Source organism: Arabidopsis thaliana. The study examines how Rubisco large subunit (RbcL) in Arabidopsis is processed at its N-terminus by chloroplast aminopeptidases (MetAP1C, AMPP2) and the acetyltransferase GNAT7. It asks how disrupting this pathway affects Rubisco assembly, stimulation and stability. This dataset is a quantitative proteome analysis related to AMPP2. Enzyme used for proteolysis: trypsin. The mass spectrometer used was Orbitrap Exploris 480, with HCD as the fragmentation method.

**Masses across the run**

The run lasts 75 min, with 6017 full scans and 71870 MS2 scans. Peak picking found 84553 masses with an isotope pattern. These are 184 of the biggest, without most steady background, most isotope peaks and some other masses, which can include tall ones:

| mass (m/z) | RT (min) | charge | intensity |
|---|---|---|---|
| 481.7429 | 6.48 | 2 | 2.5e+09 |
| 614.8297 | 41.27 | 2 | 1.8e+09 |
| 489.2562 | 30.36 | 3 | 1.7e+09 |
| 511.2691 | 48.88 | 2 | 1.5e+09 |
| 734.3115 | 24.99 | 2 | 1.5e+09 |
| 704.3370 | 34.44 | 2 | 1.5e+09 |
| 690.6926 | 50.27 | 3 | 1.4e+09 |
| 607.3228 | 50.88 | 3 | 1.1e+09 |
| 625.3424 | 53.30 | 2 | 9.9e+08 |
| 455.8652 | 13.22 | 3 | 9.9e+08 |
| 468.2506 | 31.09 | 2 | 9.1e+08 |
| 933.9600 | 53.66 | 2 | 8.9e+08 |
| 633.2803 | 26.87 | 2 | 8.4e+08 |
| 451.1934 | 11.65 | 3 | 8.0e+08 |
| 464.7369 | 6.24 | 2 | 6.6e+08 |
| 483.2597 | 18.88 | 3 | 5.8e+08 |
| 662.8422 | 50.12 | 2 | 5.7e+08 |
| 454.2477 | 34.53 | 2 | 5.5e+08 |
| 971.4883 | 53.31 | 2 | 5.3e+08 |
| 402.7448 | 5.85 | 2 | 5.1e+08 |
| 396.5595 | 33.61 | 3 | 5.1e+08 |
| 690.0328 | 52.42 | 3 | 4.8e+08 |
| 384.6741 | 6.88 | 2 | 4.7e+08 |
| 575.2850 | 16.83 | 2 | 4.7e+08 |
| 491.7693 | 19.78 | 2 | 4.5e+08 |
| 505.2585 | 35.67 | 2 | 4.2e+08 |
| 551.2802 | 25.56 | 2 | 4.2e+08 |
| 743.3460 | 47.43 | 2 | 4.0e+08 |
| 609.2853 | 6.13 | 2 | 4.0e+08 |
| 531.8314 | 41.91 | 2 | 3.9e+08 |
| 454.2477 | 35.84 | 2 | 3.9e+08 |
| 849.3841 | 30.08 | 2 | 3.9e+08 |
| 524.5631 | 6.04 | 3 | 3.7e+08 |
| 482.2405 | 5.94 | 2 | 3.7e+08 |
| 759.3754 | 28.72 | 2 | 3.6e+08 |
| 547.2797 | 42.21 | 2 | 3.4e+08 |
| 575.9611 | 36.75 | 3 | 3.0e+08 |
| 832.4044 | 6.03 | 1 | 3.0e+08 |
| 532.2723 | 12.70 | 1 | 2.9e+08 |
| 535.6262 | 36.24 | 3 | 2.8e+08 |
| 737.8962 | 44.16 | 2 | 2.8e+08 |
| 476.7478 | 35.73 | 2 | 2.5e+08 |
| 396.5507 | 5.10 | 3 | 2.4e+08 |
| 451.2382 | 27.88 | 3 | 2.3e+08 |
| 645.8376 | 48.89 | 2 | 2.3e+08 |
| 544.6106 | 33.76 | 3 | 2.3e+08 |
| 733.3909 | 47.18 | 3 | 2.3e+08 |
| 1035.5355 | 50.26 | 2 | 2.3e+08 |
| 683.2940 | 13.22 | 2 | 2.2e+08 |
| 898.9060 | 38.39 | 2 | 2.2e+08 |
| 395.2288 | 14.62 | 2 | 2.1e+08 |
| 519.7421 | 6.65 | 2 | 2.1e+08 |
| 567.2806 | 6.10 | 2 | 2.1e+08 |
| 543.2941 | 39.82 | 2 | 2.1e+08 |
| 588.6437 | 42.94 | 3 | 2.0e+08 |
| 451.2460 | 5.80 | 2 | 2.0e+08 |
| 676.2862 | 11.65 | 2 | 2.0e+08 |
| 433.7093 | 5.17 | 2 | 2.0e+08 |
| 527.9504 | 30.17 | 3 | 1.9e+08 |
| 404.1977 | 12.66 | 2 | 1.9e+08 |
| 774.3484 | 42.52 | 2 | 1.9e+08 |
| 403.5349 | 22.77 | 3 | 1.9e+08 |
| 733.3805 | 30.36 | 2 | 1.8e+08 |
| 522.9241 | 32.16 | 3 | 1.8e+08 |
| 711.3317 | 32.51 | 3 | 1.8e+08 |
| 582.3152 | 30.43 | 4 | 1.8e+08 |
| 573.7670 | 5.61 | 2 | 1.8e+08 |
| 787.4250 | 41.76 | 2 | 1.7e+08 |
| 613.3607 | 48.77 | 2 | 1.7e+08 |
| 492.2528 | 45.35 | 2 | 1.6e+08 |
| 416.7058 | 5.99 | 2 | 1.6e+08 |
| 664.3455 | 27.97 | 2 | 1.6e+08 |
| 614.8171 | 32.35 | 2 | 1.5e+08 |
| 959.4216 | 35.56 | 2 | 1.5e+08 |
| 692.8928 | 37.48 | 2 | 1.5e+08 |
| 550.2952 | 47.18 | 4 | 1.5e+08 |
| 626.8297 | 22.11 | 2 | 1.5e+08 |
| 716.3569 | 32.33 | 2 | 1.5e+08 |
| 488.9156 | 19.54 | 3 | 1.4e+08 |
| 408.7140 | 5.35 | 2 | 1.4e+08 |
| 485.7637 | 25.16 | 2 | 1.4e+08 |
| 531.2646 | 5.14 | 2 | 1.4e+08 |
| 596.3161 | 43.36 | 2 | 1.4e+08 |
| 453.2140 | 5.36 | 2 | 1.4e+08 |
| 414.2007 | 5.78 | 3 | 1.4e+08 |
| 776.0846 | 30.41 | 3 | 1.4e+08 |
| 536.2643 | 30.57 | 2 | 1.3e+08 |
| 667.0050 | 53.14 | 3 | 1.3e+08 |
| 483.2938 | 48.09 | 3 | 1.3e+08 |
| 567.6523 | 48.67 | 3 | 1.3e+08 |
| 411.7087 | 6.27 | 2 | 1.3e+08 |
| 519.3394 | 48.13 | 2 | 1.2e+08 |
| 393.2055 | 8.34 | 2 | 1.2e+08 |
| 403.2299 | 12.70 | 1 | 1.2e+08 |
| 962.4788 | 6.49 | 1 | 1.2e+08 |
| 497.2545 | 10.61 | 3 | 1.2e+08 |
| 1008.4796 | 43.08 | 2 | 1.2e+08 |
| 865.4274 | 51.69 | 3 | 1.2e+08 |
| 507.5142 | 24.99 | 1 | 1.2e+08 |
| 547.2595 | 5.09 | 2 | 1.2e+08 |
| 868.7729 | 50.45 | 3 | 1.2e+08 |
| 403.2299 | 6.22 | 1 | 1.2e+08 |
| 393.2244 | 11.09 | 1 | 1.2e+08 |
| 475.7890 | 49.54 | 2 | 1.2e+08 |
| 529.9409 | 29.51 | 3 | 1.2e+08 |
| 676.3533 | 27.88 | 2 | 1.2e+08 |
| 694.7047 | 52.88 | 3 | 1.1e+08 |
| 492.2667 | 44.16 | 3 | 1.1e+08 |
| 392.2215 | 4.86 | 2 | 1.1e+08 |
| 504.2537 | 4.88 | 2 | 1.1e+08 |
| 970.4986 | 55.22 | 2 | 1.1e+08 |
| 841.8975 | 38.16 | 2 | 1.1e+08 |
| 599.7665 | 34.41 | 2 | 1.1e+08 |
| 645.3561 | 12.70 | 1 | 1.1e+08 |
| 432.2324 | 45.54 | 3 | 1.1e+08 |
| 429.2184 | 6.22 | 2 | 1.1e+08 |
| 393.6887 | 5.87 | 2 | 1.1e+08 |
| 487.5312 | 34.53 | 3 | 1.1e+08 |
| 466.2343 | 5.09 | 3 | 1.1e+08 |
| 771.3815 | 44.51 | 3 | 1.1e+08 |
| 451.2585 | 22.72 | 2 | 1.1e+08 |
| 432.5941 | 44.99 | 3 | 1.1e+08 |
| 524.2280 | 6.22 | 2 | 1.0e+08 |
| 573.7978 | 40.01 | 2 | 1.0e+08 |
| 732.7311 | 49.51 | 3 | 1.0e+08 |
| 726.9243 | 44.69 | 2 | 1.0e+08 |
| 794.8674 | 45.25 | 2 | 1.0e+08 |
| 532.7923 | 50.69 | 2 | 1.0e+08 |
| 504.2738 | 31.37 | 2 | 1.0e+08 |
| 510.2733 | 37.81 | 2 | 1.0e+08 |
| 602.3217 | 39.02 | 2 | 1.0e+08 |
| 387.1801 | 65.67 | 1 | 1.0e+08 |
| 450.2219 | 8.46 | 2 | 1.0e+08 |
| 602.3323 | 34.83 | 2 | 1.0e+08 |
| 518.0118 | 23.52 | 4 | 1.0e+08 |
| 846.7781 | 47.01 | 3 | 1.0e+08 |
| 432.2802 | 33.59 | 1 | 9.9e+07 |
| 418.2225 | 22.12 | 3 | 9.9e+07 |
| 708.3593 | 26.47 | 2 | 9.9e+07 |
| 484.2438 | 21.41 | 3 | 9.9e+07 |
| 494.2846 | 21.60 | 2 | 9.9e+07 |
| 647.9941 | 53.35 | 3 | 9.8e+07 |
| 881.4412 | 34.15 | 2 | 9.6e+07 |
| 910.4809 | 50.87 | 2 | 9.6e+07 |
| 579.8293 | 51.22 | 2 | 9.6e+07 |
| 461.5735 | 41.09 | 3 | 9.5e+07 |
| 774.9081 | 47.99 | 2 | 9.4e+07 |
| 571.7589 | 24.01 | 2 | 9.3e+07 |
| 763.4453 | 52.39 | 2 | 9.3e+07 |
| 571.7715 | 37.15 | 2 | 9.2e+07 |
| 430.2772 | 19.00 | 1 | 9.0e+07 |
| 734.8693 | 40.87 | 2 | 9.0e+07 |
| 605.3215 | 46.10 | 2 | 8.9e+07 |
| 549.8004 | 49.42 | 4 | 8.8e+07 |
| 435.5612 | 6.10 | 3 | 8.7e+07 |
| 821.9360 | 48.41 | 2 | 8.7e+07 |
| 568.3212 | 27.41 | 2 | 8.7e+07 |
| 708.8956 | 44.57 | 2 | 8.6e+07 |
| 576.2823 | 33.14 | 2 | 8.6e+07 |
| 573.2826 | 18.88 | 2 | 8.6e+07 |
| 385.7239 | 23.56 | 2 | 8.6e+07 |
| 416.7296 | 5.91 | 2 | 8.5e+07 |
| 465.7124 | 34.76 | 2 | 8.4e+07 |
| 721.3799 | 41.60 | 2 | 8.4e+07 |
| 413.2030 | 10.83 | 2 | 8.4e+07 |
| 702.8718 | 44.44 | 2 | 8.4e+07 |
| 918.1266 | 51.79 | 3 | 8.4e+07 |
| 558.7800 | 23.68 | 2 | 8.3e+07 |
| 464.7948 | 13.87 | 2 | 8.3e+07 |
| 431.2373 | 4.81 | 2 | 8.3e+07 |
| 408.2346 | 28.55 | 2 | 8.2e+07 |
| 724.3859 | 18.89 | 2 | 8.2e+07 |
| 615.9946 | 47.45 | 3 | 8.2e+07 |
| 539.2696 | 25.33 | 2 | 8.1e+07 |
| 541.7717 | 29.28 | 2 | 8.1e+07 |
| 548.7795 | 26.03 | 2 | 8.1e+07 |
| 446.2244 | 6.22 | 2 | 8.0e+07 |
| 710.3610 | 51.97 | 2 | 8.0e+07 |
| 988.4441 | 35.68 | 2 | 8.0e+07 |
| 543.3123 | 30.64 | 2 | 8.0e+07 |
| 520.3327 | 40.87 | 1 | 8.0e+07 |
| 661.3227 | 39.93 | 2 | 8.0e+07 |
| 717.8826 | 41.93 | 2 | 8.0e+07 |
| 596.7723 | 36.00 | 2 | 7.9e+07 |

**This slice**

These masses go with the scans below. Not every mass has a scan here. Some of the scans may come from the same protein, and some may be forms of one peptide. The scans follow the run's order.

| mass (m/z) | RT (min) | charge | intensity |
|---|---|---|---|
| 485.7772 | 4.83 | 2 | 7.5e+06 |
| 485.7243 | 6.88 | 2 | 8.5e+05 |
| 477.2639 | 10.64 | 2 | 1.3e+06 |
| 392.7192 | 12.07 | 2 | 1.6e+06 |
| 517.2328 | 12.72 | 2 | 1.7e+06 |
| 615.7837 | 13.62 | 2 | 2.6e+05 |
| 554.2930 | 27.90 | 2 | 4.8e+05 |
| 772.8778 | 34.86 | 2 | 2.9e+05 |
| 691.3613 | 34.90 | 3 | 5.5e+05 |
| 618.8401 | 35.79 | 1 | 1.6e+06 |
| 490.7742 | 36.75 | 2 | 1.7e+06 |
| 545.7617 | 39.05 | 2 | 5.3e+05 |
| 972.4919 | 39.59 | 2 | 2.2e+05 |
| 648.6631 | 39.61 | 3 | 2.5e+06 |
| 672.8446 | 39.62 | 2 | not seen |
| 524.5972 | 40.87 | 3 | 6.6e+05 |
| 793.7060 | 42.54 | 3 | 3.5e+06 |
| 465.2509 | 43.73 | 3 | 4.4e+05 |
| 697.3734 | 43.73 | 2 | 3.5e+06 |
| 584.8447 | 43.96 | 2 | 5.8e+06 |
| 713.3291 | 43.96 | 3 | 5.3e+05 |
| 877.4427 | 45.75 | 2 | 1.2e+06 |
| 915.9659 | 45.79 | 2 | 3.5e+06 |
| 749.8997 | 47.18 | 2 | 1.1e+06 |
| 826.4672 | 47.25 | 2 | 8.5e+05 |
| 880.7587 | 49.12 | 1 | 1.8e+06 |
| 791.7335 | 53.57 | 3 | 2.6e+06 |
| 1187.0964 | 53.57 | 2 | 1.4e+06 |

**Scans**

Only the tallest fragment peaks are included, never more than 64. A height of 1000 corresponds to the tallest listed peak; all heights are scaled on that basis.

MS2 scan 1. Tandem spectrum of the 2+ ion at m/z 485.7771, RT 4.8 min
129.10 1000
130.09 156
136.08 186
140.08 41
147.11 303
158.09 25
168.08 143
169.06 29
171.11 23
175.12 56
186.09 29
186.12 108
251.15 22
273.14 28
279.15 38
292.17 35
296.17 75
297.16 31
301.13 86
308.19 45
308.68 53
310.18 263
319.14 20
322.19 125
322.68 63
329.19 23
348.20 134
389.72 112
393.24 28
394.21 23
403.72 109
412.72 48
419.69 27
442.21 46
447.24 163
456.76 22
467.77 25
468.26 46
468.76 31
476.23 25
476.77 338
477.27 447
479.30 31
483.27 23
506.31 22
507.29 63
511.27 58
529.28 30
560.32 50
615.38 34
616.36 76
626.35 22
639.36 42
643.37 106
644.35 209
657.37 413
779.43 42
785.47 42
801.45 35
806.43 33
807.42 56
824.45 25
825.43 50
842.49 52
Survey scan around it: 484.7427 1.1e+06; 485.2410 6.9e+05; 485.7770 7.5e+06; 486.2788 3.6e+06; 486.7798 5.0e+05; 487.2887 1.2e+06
Ions assigned:
y1 +K: 147.11
y2 +Y: 310.18
y3 +H: 447.24
y4 +L: 560.32
y5 +P: 657.37
y5²⁺: 329.19
y6 +K: 785.47
y6²⁺: 393.24
y7 +G: 842.49
b2 +QG: 186.09
b7²⁺: 412.72
y1-H2O: 129.10
y1-NH3: 130.09
y2-H2O: 292.17
b2-H2O: 168.08
b2-NH3: 169.06
b3-H2O: 296.17
b3-NH3: 297.16
b4-NH3: 394.21
b5-H2O: 506.31
b5-NH3: 507.29
b6-H2O: 643.37
b6-NH3: 644.35
b6-H2O²⁺: 322.19
b6-NH3²⁺: 322.68
b7-H2O: 806.43
b7-NH3: 807.42
b7-H2O²⁺: 403.72
a2: 158.09
prec-H2O²⁺: 476.77
prec-NH3²⁺: 477.27
GK internal: 186.12
LH internal: 251.15
HY-CO internal: 273.14
HY internal: 301.13
PLH internal: 348.20
PLHY internal: 511.27
Y immonium: 136.08
Putative IDs:
* QGKPLHYK - almost certain
Protein: Peptidyl-prolyl cis-trans isomerase CYP19-1 (CYP19-1, Q38900)

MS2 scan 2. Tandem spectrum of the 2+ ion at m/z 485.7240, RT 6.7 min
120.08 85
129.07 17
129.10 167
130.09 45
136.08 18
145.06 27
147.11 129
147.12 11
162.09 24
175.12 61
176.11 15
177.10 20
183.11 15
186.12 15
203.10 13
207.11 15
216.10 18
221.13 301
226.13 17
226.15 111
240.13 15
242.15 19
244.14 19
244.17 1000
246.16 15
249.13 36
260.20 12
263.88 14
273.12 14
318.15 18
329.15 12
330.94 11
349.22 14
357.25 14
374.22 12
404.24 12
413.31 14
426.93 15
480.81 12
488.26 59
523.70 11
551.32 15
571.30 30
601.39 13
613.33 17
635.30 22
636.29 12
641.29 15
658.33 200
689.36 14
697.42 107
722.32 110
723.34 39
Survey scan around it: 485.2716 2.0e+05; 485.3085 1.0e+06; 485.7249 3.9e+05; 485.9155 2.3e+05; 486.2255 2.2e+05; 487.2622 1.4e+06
Ions assigned:
y1 +R: 175.12
y2 +A: 246.16
y3 +Q: 374.22
y4 +N: 488.26
y5 +M(ox): 635.30
y5²⁺: 318.15
y6 +S: 722.32
b2 +TF: 249.13
y6-CH4SO: 658.33
a2: 221.13
F immonium: 120.08
Putative IDs:
* TFSM(ox)NQAR - almost certain
Protein: Monocopper oxidase-like protein SKU5 (SKU5, Q9SU40)

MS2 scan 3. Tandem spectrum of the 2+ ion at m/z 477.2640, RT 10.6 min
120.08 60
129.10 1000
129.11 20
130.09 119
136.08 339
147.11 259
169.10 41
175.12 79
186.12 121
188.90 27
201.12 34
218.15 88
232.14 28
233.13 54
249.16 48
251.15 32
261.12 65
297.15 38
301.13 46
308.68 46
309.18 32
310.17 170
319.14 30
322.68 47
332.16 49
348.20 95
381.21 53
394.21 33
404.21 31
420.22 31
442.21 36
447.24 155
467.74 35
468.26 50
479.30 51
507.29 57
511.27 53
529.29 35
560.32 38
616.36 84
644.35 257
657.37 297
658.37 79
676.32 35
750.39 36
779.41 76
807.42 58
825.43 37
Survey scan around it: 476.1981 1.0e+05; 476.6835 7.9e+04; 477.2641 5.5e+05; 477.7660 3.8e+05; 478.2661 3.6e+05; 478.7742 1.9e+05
Relative to scan 1, the neutral mass is about 17.03 Da lighter. Shared peaks include that scan's y1, y2, y3, y4 and y5. Moved by the same mass, divided by the ion's charge: scan 1's b7²⁺ to 404.21.
Ions assigned:
y1 +K: 147.11
y2 +Y: 310.17
y3 +H: 447.24
y4 +L: 560.32
y5 +P: 657.37
b3 +(pyro)-QGK: 297.15
b4 +P: 394.21
b5 +L: 507.29
b6 +H: 644.35
b6²⁺: 322.68
b7 +Y: 807.42
b7²⁺: 404.21
y1-H2O: 129.10
y1-NH3: 130.09
a5: 479.30
a6: 616.36
prec-H2O²⁺: 468.26
GK internal: 186.12
LH internal: 251.15
HY internal: 301.13
PLH internal: 348.20
PLHY internal: 511.27
Y immonium: 136.08
Putative IDs:
* (pyro)-QGKPLHYK - almost certain
Protein: Peptidyl-prolyl cis-trans isomerase CYP19-1 (CYP19-1, Q38900)

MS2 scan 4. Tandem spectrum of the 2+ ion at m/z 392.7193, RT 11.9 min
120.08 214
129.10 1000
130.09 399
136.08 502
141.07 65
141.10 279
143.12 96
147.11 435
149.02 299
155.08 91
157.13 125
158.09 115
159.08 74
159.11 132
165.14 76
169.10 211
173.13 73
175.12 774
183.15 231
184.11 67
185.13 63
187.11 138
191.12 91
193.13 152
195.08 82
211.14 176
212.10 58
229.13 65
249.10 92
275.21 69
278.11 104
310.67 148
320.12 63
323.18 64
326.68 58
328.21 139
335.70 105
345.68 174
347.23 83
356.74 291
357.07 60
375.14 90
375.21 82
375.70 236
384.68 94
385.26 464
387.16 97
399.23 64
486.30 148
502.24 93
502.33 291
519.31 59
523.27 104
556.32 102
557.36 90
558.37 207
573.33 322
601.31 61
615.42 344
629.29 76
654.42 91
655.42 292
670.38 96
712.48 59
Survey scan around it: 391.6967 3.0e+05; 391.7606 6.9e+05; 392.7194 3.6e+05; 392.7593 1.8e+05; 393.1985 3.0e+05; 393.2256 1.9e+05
Ions assigned:
y1 +R: 175.12
y3 +PI: 385.26
y4 +T: 486.30
y5 +S: 573.33
y6 +P: 670.38
y6²⁺: 335.70
b2 +NP: 212.10
y1-NH3: 158.09
b2-NH3: 195.08
a2: 184.11
Putative IDs:
* NPSTPIR - highly likely
Protein: Monocopper oxidase-like protein SKU5 (SKU5, Q9SU40)

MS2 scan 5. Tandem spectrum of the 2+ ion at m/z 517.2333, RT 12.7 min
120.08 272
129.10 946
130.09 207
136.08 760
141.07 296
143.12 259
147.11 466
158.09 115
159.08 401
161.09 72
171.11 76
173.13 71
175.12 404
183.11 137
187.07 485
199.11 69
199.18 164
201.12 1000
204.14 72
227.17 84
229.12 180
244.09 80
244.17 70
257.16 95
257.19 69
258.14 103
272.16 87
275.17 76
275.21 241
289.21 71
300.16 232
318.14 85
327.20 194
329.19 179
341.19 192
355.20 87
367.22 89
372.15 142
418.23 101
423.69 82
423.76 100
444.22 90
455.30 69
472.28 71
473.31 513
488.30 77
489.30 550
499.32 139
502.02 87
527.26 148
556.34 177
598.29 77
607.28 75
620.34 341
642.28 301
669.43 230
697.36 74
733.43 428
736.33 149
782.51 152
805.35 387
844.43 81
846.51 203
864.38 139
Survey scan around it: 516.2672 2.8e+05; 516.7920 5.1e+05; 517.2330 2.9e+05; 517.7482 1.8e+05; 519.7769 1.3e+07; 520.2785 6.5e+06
Ions assigned:
y1 +K: 147.11
y2 +G: 204.14
y3 +H: 341.19
y5 +AD: 527.26
y6 +D: 642.28
y7 +Y: 805.35
b2 +DL: 229.12
y1-H2O: 129.10
y1-NH3: 130.09
a2: 201.12
Y immonium: 136.08
Putative IDs:
* DLYDADHGK - almost certain
Protein: ATP sulfurylase 1, chloroplastic (APS1, Q9LIK9) (or a close relative)

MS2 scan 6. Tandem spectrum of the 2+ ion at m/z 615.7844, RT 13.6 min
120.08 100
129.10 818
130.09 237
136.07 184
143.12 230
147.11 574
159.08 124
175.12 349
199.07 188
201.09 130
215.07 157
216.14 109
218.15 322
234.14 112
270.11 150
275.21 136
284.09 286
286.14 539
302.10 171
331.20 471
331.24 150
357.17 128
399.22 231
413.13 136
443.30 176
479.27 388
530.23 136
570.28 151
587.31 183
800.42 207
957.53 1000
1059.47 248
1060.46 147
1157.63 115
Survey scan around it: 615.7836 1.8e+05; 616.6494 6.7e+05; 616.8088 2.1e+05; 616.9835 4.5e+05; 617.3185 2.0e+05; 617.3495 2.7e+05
Ions assigned:
y1 +K: 147.11
y2 +S: 234.14
y3 +P: 331.20
y5 +QQ: 587.31
y7 +NV: 800.42
b2 +(ac)-GD: 215.07
b3 +S: 302.10
y1-H2O: 129.10
y1-NH3: 130.09
y2-H2O: 216.14
y5-NH3: 570.28
b3-H2O: 284.09
b4-H2O: 413.13
Putative IDs:
* (ac)-GDSENVQQPSK - almost certain
Protein: Nuclear pore complex protein NUP50A (NUP50A, Q9C829)

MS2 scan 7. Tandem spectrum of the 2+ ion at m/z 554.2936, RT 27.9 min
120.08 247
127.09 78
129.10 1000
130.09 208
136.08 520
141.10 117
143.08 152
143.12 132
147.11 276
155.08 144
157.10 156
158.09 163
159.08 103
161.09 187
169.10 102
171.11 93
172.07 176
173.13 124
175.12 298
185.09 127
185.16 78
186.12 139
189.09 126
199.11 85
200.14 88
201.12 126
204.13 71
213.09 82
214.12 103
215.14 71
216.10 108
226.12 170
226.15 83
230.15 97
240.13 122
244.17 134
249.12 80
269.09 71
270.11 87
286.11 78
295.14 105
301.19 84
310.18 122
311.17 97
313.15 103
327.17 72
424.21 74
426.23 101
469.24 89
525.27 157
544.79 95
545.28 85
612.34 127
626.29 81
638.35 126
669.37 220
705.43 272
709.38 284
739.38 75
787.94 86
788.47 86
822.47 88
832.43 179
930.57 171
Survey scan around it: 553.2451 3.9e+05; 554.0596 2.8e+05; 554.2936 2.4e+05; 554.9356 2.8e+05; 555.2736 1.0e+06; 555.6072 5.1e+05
Ions assigned:
y1 +K: 147.11
y2 +Y: 310.18
y4 +SQ: 525.27
y5 +L: 638.35
y6 +A: 709.38
y7 +L: 822.47
b2 +GN: 172.07
b3 +N: 286.11
y1-H2O: 129.10
y1-NH3: 130.09
b3-NH3: 269.09
prec-H2O²⁺: 545.28
Y immonium: 136.08
Putative IDs:
* GNNLALSQYK - almost certain
Protein: Probable glutathione peroxidase 8 (GPX8, Q8LBU2)

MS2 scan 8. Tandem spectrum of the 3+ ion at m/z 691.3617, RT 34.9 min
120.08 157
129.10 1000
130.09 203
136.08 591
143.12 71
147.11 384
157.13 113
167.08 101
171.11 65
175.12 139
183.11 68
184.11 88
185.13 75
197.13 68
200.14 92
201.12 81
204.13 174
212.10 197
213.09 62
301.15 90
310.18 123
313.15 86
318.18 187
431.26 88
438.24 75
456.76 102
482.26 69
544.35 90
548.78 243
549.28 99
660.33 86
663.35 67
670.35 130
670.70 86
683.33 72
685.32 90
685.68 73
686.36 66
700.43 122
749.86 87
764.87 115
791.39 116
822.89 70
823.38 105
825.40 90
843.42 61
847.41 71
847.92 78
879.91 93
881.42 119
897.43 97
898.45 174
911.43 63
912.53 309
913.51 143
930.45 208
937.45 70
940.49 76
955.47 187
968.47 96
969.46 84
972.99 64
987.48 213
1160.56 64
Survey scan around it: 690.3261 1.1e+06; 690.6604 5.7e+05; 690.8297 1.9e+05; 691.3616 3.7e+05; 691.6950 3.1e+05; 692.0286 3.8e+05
Ions assigned:
y1 +K: 147.11
y2 +G: 204.13
y3 +N: 318.18
y4 +I: 431.26
y7 +GVL: 700.43
y9²⁺ +PD: 456.76
b2 +KA: 200.14
b8: 843.42
b11 +LGM(ox): 1160.56
b15²⁺: 764.87
y1-H2O: 129.10
y1-NH3: 130.09
y3-NH3: 301.15
b2-NH3: 183.11
b8-H2O: 825.40
prec-NH3³⁺: 685.68
PDGVL internal: 482.26
Putative IDs:
* KALDDGKDLGM(ox)PDGVLINGK - highly likely
Protein: Monocopper oxidase-like protein SKU5 (SKU5, Q9SU40)

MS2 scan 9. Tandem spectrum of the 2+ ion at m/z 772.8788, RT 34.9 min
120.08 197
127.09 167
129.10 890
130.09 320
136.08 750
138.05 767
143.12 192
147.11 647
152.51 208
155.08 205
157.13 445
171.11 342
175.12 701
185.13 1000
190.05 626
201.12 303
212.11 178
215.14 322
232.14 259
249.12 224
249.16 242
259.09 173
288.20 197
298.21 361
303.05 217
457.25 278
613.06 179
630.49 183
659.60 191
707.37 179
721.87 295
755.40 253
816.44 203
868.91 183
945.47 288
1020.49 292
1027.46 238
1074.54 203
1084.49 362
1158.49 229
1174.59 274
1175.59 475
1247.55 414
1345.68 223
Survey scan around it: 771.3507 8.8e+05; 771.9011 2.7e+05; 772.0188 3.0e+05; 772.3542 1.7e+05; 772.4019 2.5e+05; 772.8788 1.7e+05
Ions assigned:
y1 +K: 147.11
y9: 1027.46
y10 +G: 1084.49
y11 +Y: 1247.55
b2 +IA: 185.13
b3 +L: 298.21
y1-H2O: 129.10
y1-NH3: 130.09
y10-CH4SO: 1020.49
a2: 157.13
Y immonium: 136.08
Putative IDs:
* IALYGSTVETTDM(ox)K - highly likely
Protein: PITH domain-containing protein At3g04780 (At3g04780, Q9SQZ9)

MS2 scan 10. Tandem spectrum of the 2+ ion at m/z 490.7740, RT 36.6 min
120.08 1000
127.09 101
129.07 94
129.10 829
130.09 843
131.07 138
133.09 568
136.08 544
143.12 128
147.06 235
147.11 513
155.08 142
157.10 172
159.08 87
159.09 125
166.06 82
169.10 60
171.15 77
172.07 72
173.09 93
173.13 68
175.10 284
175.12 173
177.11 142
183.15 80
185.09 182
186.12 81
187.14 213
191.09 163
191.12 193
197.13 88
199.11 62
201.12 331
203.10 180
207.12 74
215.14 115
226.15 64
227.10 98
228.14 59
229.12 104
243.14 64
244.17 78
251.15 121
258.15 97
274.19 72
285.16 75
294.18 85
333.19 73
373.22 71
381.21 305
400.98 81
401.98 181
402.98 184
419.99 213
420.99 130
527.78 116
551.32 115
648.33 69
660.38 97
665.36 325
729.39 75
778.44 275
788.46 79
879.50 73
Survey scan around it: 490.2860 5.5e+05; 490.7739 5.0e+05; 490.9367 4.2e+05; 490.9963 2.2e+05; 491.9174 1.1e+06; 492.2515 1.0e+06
Ions assigned:
y1 +K: 147.11
y2 +F: 294.18
y3 +S: 381.21
y5 +GI: 551.32
y6 +N: 665.36
y7 +L: 778.44
y8 +T: 879.50
b2 +TT: 203.10
y1-H2O: 129.10
y1-NH3: 130.09
y6-NH3: 648.33
b2-H2O: 185.09
GIS internal: 258.15
LNG internal: 285.16
F immonium: 120.08
Putative IDs:
* TTLNGISFK - almost certain
Protein: Monocopper oxidase-like protein SKU5 (SKU5, Q9SU40)

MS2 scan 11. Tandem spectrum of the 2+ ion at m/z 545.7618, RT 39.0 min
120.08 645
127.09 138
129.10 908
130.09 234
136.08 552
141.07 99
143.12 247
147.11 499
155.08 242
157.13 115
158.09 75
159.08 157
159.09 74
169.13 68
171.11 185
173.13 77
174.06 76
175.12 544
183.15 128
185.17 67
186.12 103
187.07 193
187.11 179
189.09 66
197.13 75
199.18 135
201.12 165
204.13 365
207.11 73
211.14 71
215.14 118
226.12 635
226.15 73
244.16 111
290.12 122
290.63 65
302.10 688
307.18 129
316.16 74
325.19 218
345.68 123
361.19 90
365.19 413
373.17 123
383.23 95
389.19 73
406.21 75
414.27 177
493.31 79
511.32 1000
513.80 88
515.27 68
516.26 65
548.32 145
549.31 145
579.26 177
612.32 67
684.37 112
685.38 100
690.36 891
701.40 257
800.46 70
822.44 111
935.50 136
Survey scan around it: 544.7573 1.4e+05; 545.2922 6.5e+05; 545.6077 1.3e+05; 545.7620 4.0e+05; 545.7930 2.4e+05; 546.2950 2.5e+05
Ions assigned:
y1 +R: 175.12
y2 +W(kyn): 365.19
y5 +PLD: 690.36
y5²⁺: 345.68
b2 +AD: 187.07
b3 +D: 302.10
y1-NH3: 158.09
a2: 159.08
W immonium: 159.09
Putative IDs:
* ADDVPLDW(kyn)R - highly likely
Protein: ATP sulfurylase 1, chloroplastic (APS1, Q9LIK9)

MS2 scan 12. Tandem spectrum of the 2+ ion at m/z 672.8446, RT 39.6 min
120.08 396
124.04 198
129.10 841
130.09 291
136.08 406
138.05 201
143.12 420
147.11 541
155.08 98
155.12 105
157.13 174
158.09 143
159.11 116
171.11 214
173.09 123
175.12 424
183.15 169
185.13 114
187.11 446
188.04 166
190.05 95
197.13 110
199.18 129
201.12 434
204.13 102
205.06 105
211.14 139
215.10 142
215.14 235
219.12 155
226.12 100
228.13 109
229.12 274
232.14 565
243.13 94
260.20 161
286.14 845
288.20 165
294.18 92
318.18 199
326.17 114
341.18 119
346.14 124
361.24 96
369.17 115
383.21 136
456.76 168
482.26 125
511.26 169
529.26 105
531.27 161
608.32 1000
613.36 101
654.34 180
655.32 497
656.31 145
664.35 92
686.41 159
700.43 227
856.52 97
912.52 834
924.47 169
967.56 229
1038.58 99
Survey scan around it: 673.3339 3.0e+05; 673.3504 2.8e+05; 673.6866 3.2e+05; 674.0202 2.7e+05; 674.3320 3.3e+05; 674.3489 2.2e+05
Relative to scan 8, the neutral mass is about 727.39 Da lighter. Recurring here: scan 8's y1, y2, y3, y7 and y9²⁺.
Ions assigned:
y1 +K: 147.11
y2 +G: 204.13
y3 +N: 318.18
y7: 700.43
y9 +PD: 912.52
y9²⁺: 456.76
b2 +DL: 229.12
b3 +G: 286.14
y1-H2O: 129.10
y1-NH3: 130.09
y2-NH3: 187.11
b4-CH4SO: 369.17
a2: 201.12
PDGVL internal: 482.26
Putative IDs:
* DLGM(ox)PDGVLINGK - almost certain
Protein: Monocopper oxidase-like protein SKU5 (SKU5, Q9SU40)

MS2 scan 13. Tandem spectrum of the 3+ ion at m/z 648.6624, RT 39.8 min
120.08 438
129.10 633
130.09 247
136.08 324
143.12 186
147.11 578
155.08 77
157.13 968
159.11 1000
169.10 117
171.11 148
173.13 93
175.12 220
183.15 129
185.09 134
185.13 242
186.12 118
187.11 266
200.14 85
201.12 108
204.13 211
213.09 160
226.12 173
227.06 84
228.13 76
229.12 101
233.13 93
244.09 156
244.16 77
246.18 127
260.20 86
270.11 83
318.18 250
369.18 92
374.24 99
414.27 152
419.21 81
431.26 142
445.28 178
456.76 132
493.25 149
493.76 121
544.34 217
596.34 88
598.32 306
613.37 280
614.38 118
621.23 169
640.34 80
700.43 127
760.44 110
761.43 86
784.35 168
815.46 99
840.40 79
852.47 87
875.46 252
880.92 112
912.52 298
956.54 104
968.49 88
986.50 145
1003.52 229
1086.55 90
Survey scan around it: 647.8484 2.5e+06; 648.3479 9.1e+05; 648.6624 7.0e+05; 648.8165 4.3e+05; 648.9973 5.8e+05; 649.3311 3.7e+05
Against scan 8, this peptide measures about 128.10 Da lighter. Shared peaks include that scan's y1, y2, y3, y4, y7 and y9²⁺.
Ions assigned:
y1 +K: 147.11
y2 +G: 204.13
y3 +N: 318.18
y4 +I: 431.26
y5 +L: 544.34
y7 +GV: 700.43
y8 +D: 815.46
y9 +P: 912.52
y9²⁺: 456.76
b2 +AL: 185.13
y1-H2O: 129.10
y1-NH3: 130.09
y2-H2O: 186.12
y2-NH3: 187.11
a2: 157.13
PDG internal: 270.11
PDGV internal: 369.18
Putative IDs:
* ALDDGKDLGM(ox)PDGVLINGK - almost certain
Protein: Monocopper oxidase-like protein SKU5 (SKU5, Q9SU40)

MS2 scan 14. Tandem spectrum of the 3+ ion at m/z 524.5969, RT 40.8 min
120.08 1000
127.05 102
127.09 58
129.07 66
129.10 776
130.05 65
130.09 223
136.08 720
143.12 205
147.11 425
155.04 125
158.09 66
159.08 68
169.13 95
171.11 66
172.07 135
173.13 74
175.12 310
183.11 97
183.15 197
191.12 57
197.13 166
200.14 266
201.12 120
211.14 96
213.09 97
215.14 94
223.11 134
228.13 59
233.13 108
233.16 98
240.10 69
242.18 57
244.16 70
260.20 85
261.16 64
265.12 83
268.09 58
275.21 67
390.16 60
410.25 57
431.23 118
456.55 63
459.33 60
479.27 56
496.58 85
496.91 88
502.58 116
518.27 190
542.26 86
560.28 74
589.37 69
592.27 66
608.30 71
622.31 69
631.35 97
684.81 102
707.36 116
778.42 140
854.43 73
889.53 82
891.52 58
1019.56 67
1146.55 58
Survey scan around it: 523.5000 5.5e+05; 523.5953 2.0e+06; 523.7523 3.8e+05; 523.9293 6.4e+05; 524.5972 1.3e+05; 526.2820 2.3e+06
Ions assigned:
y1 +K: 147.11
y2 +K: 275.21
y4 +GM(ox): 479.27
y5 +E: 608.30
y7 +FV: 854.43
y9 +YE: 1146.55
y10²⁺ +P: 622.31
b2 +NL: 228.13
y1-H2O: 129.10
y1-NH3: 130.09
a2: 200.14
PYE internal: 390.16
F immonium: 120.08
Y immonium: 136.08
Putative IDs:
* NLTPYEFVEGM(ox)KK - almost certain
Protein: ATP-citrate synthase beta chain protein 1 (ACLB-1, Q9C522) (or a close relative)

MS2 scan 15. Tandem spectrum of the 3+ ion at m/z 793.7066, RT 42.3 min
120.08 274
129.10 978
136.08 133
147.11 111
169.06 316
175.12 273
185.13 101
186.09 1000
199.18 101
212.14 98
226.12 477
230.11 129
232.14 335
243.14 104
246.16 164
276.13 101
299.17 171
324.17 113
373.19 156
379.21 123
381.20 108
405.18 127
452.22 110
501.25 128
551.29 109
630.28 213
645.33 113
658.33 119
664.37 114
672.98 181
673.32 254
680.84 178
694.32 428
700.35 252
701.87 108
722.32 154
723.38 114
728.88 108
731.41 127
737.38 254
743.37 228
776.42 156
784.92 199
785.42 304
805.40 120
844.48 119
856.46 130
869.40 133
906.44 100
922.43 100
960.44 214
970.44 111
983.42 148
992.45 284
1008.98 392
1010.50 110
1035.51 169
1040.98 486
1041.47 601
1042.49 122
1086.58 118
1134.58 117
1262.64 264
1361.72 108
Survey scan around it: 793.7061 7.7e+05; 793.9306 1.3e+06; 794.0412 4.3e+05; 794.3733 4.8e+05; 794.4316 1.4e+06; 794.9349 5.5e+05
Relative to scan 2, this peptide measures about 1408.66 Da heavier. The peaks in common include that scan's y1, y2 and y6.
Ions assigned:
y1 +R: 175.12
y2 +A: 246.16
y6: 722.32
y7 +F: 869.40
y8 +T: 970.44
y17²⁺: 992.45
y18²⁺ +P: 1040.98
y18³⁺: 694.32
b2 +GQ: 186.09
b3 +L: 299.17
y7-CH4SO: 805.40
y8-CH4SO: 906.44
y18-CH4SO²⁺: 1008.98
b2-NH3: 169.06
F immonium: 120.08
Putative IDs:
* GQLPPGPQDEFDKTFSM(ox)NQAR - highly likely
Protein: Monocopper oxidase-like protein SKU5 (SKU5, Q9SU40)

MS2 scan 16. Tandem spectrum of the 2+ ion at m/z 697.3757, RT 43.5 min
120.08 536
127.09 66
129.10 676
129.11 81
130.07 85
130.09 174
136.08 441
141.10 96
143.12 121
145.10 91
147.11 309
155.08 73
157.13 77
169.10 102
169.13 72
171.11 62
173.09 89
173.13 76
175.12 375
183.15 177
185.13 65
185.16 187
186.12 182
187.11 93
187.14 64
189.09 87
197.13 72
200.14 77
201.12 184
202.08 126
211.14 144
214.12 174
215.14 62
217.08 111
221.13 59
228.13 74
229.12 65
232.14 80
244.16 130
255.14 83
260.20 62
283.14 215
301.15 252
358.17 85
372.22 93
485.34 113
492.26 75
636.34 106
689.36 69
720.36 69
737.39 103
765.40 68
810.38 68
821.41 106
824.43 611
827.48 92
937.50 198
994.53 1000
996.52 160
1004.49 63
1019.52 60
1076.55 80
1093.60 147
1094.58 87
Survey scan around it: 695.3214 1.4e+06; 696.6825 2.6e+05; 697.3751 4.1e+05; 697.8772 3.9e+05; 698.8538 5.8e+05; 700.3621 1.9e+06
Ions assigned:
y1 +R: 175.12
y5: 636.34
y6 +T: 737.39
y7 +S: 824.43
y9 +GI: 994.53
y10 +V: 1093.60
b2 +VS: 187.11
b3 +N: 301.15
y6-NH3: 720.36
b2-H2O: 169.10
b3-H2O: 283.14
SNVG internal: 358.17
F immonium: 120.08
R immonium: 129.11
Putative IDs:
* VSNVGISTSLNFR - almost certain
Protein: Monocopper oxidase-like protein SKU5 (SKU5, Q9SU40)

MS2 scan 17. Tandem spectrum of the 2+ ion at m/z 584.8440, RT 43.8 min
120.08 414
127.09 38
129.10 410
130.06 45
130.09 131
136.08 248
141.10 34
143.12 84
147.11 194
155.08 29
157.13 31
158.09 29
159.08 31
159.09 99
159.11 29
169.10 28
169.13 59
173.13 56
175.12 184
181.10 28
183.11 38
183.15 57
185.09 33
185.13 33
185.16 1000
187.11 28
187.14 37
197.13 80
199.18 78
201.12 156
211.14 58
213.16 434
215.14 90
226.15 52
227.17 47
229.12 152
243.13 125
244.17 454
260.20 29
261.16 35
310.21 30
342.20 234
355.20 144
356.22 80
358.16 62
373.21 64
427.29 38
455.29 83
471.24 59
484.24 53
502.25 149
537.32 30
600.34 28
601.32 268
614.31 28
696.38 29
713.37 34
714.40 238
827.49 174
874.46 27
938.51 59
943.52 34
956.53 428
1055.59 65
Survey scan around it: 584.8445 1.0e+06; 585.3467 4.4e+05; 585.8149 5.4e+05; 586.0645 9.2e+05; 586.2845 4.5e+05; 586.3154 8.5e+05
Ions assigned:
y1 +K: 147.11
y2 +P: 244.17
y3 +E: 373.21
y4 +E: 502.25
y5 +V: 601.32
y6 +I: 714.40
y7 +L: 827.49
y8 +E: 956.53
y9 +V: 1055.59
b2 +LV: 213.16
b3 +E: 342.20
b4 +L: 455.29
y1-H2O: 129.10
y1-NH3: 130.09
y2-H2O: 226.15
y3-H2O: 355.20
y4-H2O: 484.24
y8-H2O: 938.51
a2: 185.16
a4: 427.29
LI-CO internal: 199.18
VE-CO internal: 201.12
EL-CO internal: 215.14
LI internal: 227.17
VE internal: 229.12
EL internal: 243.13
ELI internal: 356.22
VEE internal: 358.16
IVEE internal: 471.24
Putative IDs:
* LVELIVEEPK - almost certain
Protein: ATP sulfurylase 1, chloroplastic (APS1, Q9LIK9)

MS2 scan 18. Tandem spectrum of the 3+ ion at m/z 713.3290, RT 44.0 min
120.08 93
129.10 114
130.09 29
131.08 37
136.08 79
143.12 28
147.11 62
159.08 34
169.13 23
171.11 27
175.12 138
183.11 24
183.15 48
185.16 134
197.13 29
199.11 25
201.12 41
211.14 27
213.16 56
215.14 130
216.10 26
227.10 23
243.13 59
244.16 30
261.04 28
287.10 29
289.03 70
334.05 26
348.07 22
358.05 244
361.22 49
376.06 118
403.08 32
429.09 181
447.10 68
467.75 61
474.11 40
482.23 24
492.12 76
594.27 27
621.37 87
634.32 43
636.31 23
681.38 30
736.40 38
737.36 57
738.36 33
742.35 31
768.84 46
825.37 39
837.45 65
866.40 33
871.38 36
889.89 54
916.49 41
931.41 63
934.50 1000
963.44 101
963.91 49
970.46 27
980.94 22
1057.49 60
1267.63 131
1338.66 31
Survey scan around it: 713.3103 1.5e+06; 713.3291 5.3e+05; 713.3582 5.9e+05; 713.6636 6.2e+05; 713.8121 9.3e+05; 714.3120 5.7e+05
Ions assigned:
y1 +R: 175.12
y5: 636.31
y6 +T: 737.36
y7 +E: 866.40
y8 +P: 963.44
y8²⁺: 482.23
y13²⁺: 768.84
y14²⁺ +L: 825.37
y15²⁺ +E: 889.89
b2 +IV: 213.16
a2: 185.16
F immonium: 120.08
Y immonium: 136.08
Putative IDs:
* IVM(ox)ELYADTTPETAENFR with a sodium ion in place of a proton (+21.982 Da); the site is not settled - highly likely
Protein: Peptidyl-prolyl cis-trans isomerase CYP19-1 (CYP19-1, Q38900)

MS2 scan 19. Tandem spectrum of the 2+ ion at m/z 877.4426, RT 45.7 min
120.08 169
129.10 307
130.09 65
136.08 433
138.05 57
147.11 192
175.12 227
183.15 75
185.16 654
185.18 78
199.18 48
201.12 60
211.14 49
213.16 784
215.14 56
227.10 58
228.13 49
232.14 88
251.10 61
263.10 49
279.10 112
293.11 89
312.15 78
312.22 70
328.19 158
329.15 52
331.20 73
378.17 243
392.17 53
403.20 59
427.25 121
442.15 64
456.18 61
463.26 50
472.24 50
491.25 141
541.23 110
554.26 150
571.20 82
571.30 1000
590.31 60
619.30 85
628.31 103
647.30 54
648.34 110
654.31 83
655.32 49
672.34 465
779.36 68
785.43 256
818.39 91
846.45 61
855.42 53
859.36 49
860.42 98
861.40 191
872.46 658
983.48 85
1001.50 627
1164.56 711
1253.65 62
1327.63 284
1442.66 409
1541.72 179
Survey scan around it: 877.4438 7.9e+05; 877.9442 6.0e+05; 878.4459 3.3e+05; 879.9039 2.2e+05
Ions assigned:
y1 +R: 175.12
y2 +G: 232.14
y4 +GN: 403.20
y6 +PA: 571.30
y7 +T: 672.34
y8 +L: 785.43
y9 +S: 872.46
y10 +E: 1001.50
y11 +Y: 1164.56
y12 +Y: 1327.63
y13 +D: 1442.66
y14 +V: 1541.72
b2 +VL: 213.16
b3 +V: 312.22
b4 +D: 427.25
b5 +Y: 590.31
y6-NH3: 554.26
y7-NH3: 655.32
y10-H2O: 983.48
a2: 185.16
SL internal: 201.12
LT internal: 215.14
DY-CO internal: 251.10
DY internal: 279.10
YE internal: 293.11
LVD internal: 328.19
VDY internal: 378.17
YYE internal: 456.18
VDYY internal: 541.23
Y immonium: 136.08
Putative IDs:
* VLVDYYESLTPAGNGR - almost certain
Protein: ATP sulfurylase 1, chloroplastic (APS1, Q9LIK9)

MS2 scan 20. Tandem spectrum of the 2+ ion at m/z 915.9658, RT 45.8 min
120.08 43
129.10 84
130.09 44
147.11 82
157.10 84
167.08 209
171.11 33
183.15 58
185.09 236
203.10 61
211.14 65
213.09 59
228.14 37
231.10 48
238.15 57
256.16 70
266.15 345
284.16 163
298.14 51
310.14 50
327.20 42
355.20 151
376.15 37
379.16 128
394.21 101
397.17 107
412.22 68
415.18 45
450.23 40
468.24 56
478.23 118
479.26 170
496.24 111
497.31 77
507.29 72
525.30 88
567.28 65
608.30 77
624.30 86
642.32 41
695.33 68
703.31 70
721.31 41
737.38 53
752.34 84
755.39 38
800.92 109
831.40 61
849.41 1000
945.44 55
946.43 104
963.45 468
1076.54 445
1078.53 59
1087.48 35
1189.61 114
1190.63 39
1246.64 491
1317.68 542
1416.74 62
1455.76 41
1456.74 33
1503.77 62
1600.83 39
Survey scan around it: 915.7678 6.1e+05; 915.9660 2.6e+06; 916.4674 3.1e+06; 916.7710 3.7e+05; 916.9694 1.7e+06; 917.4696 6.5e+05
Ions assigned:
y1 +K: 147.11
y4 +GFQ: 479.26
y5 +E: 608.30
y6 +S: 695.33
y8 +PG: 849.41
y9 +N: 963.45
y10 +I: 1076.54
y12 +GI: 1246.64
y13 +A: 1317.68
y14 +V: 1416.74
y15 +S: 1503.77
y16 +P: 1600.83
y16²⁺: 800.92
b2 +ET: 231.10
b4 +PS: 415.18
b7 +VAG: 642.32
b8 +I: 755.39
y1-H2O: 129.10
y1-NH3: 130.09
y8-H2O: 831.40
y9-H2O: 945.44
y9-NH3: 946.43
b2-H2O: 213.09
b3-H2O: 310.14
b4-H2O: 397.17
b5-H2O: 496.24
b6-H2O: 567.28
b7-H2O: 624.30
b8-H2O: 737.38
a2: 203.10
PS-CO internal: 157.10
PS-H2O internal: 167.08
VA internal: 171.11
PS internal: 185.09
IN internal: 228.14
PSV-H2O internal: 266.15
PSV internal: 284.16
PSVA internal: 355.20
PSVAG internal: 412.22
PSVAGI internal: 525.30
F immonium: 120.08
Putative IDs:
* ETPSVAGIINPGSEGFQK - almost certain
Protein: ATP-citrate synthase beta chain protein 1 (ACLB-1, Q9C522) (or a close relative)

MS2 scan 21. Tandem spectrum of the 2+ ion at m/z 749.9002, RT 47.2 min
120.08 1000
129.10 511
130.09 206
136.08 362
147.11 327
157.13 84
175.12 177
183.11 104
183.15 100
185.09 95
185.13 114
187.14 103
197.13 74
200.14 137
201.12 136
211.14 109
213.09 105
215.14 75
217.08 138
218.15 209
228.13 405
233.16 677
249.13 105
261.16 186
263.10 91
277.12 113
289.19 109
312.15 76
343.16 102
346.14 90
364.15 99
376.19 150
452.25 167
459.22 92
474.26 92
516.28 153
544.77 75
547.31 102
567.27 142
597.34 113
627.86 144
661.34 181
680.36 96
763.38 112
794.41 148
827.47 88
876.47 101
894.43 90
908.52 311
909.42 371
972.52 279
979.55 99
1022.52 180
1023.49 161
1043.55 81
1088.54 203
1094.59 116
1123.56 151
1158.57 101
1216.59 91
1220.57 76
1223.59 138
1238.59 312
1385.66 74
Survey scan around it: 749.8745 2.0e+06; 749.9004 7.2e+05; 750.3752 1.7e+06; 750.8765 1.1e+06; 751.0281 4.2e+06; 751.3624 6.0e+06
Ions assigned:
y1 +R: 175.12
y5: 661.34
y8 +PTI: 972.52
y9 +A: 1043.55
y10 +D: 1158.57
b2 +LN: 228.13
y5-CH4SO: 597.34
y8-CH4SO: 908.52
y10-CH4SO: 1094.59
a2: 200.14
Putative IDs:
* LNIDAPTIPM(ox)ELR - highly likely
Protein: Photosystem I assembly factor PSA3, chloroplastic (PSA3, Q9M3C6)
Apparently also in the isolation window: LFDTIDNLDYAAK (2+), giving y1 147.11, y2 218.15, b2 261.16, y3 289.19, b3 376.19, y4 452.25, y6 680.36, y7 794.41, y9 1022.52, y10 1123.56, y11 1238.59, y12 1385.66

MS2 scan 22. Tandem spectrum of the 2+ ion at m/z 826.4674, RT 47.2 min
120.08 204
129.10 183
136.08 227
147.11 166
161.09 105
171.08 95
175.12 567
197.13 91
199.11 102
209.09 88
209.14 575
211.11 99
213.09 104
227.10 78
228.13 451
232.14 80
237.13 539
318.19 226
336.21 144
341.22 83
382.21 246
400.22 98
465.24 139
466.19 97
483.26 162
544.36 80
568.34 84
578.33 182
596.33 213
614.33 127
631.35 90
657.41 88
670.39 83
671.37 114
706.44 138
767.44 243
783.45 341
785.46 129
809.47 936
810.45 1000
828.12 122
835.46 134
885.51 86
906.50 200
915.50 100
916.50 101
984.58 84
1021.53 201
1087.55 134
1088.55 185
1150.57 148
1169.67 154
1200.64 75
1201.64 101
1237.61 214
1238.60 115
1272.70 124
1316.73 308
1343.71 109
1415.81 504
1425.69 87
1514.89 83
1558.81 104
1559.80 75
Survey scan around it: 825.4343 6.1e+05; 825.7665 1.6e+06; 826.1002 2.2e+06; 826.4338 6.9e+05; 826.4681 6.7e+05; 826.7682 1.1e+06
Ions assigned:
y1 +R: 175.12
y6: 657.41
y8 +VE: 885.51
y9 +V: 984.58
y11 +GQ: 1169.67
y12 +F: 1316.73
y13 +V: 1415.81
y14 +V: 1514.89
b2 +HV: 237.13
b3 +V: 336.21
b3-H2O: 318.19
b12-H2O²⁺: 631.35
a2: 209.14
F immonium: 120.08
Putative IDs:
* HVVFGQVVEGLNVVR - almost certain
Protein: Peptidyl-prolyl cis-trans isomerase CYP19-1 (CYP19-1, Q38900)

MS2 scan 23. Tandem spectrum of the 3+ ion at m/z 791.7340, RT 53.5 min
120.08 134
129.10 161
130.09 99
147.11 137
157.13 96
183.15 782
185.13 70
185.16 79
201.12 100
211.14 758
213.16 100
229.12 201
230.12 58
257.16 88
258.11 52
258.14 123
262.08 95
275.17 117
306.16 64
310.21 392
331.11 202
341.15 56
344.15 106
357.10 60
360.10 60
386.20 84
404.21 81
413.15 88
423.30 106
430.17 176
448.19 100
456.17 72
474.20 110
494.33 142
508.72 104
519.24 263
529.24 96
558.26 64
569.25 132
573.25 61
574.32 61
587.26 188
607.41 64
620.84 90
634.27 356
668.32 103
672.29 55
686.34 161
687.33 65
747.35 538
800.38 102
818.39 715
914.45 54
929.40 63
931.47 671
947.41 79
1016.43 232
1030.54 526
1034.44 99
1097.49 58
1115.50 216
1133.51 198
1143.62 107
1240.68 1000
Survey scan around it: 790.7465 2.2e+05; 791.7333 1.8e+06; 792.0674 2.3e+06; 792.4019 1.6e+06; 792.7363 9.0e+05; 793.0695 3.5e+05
Ions assigned:
y1 +K: 147.11
y2 +Q: 275.17
y3 +E: 404.21
y4 +D: 519.24
y5 +D: 634.27
y6 +I: 747.35
y7 +A: 818.39
y8 +L: 931.47
y9 +V: 1030.54
y10 +I: 1143.62
y11 +P: 1240.68
y11²⁺: 620.84
b2 +LD: 229.12
b3 +D: 344.15
b6 +GSV: 587.26
b7 +V: 686.34
b8 +N: 800.38
b9 +M(ox): 947.41
b10 +S: 1034.44
b11 +V: 1133.51
y1-H2O: 129.10
y1-NH3: 130.09
y2-H2O: 257.16
y2-NH3: 258.14
y3-H2O: 386.20
y8-NH3: 914.45
b6-H2O: 569.25
b7-H2O: 668.32
b9-H2O: 929.40
b10-H2O: 1016.43
b11-H2O: 1115.50
a2: 201.12
LA-CO internal: 157.13
PI-CO internal: 183.15
LA internal: 185.13
IV-CO internal: 185.16
PI internal: 211.14
IV internal: 213.16
NM(ox) internal: 262.08
VPI internal: 310.21
DDE internal: 360.10
PIVL internal: 423.30
VNM(ox)S internal: 448.19
PIVLA internal: 494.33
PIVLAI internal: 607.41
Putative IDs:
* LDDGSVVNM(ox)SVPIVLAIDDEQK - almost certain
Protein: ATP sulfurylase 1, chloroplastic (APS1, Q9LIK9)

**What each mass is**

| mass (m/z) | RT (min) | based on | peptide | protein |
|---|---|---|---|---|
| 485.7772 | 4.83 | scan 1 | QGKPLHYK | CYP19-1 |
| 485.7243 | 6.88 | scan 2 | TFSM(ox)NQAR | SKU5 |
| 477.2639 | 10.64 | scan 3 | (pyro)-QGKPLHYK | CYP19-1 |
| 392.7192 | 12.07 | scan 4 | NPSTPIR | SKU5 |
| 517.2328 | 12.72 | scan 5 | DLYDADHGK | APS1 (or a close relative) |
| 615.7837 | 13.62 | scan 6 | (ac)-GDSENVQQPSK | NUP50A |
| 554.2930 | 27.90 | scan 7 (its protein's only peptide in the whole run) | GNNLALSQYK | GPX8 (rests on one peptide) |
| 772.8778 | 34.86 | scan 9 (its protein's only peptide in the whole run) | IALYGSTVETTDM(ox)K | At3g04780 (rests on one peptide) |
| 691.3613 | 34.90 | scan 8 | KALDDGKDLGM(ox)PDGVLINGK | SKU5 |
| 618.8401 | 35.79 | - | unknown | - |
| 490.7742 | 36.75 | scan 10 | TTLNGISFK | SKU5 |
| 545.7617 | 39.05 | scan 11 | ADDVPLDW(kyn)R | APS1 |
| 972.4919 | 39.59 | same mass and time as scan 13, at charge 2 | ALDDGKDLGM(ox)PDGVLINGK | SKU5 |
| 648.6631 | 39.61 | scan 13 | ALDDGKDLGM(ox)PDGVLINGK | SKU5 |
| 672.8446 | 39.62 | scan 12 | DLGM(ox)PDGVLINGK | SKU5 |
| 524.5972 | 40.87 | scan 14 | NLTPYEFVEGM(ox)KK | ACLB-1 (or a close relative) |
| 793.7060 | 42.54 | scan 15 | GQLPPGPQDEFDKTFSM(ox)NQAR | SKU5 |
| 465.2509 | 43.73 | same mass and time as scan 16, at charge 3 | VSNVGISTSLNFR | SKU5 |
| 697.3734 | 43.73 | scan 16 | VSNVGISTSLNFR | SKU5 |
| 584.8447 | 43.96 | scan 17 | LVELIVEEPK | APS1 |
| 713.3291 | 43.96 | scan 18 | IVM(ox)ELYADTTPETAENFR plus a sodium ion in place of a proton (+21.982 Da), site not determined | CYP19-1 |
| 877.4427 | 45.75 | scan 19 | VLVDYYESLTPAGNGR | APS1 |
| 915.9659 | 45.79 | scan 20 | ETPSVAGIINPGSEGFQK | ACLB-1 (or a close relative) |
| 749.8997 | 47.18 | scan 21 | LNIDAPTIPM(ox)ELR | PSA3 |
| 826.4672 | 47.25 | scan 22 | HVVFGQVVEGLNVVR | CYP19-1 |
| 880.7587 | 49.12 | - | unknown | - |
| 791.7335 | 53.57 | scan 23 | LDDGSVVNM(ox)SVPIVLAIDDEQK | APS1 |
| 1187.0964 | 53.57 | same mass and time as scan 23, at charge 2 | LDDGSVVNM(ox)SVPIVLAIDDEQK | APS1 |

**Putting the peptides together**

- Scans 1, 3, 18 and 22: 3 peptides of Peptidyl-prolyl cis-trans isomerase CYP19-1 (CYP19-1, Q38900). These scans cover residues 21-38, 50-57 and 134-148 of its 173 residues.
- Scans 2, 4, 8, 10, 12, 13, 15 and 16: 8 peptides of Monocopper oxidase-like protein SKU5 (SKU5, Q9SU40). These scans cover residues 175-194, 225-237, 317-337 and 383-398 of its 587 residues.
- Scans 5, 11, 17, 19 and 23: 5 peptides of ATP sulfurylase 1, chloroplastic (APS1, Q9LIK9). These scans cover residues 58-67, 122-143, 288-296, 363-371 and 441-456 of its 463 residues. 1 of the peptides could also come from a close relative.
- Scans 14 and 20: 2 peptides of ATP-citrate synthase beta chain protein 1 (ACLB-1, Q9C522). These scans cover residues 36-53 and 466-478 of its 608 residues. Each could also come from a close relative.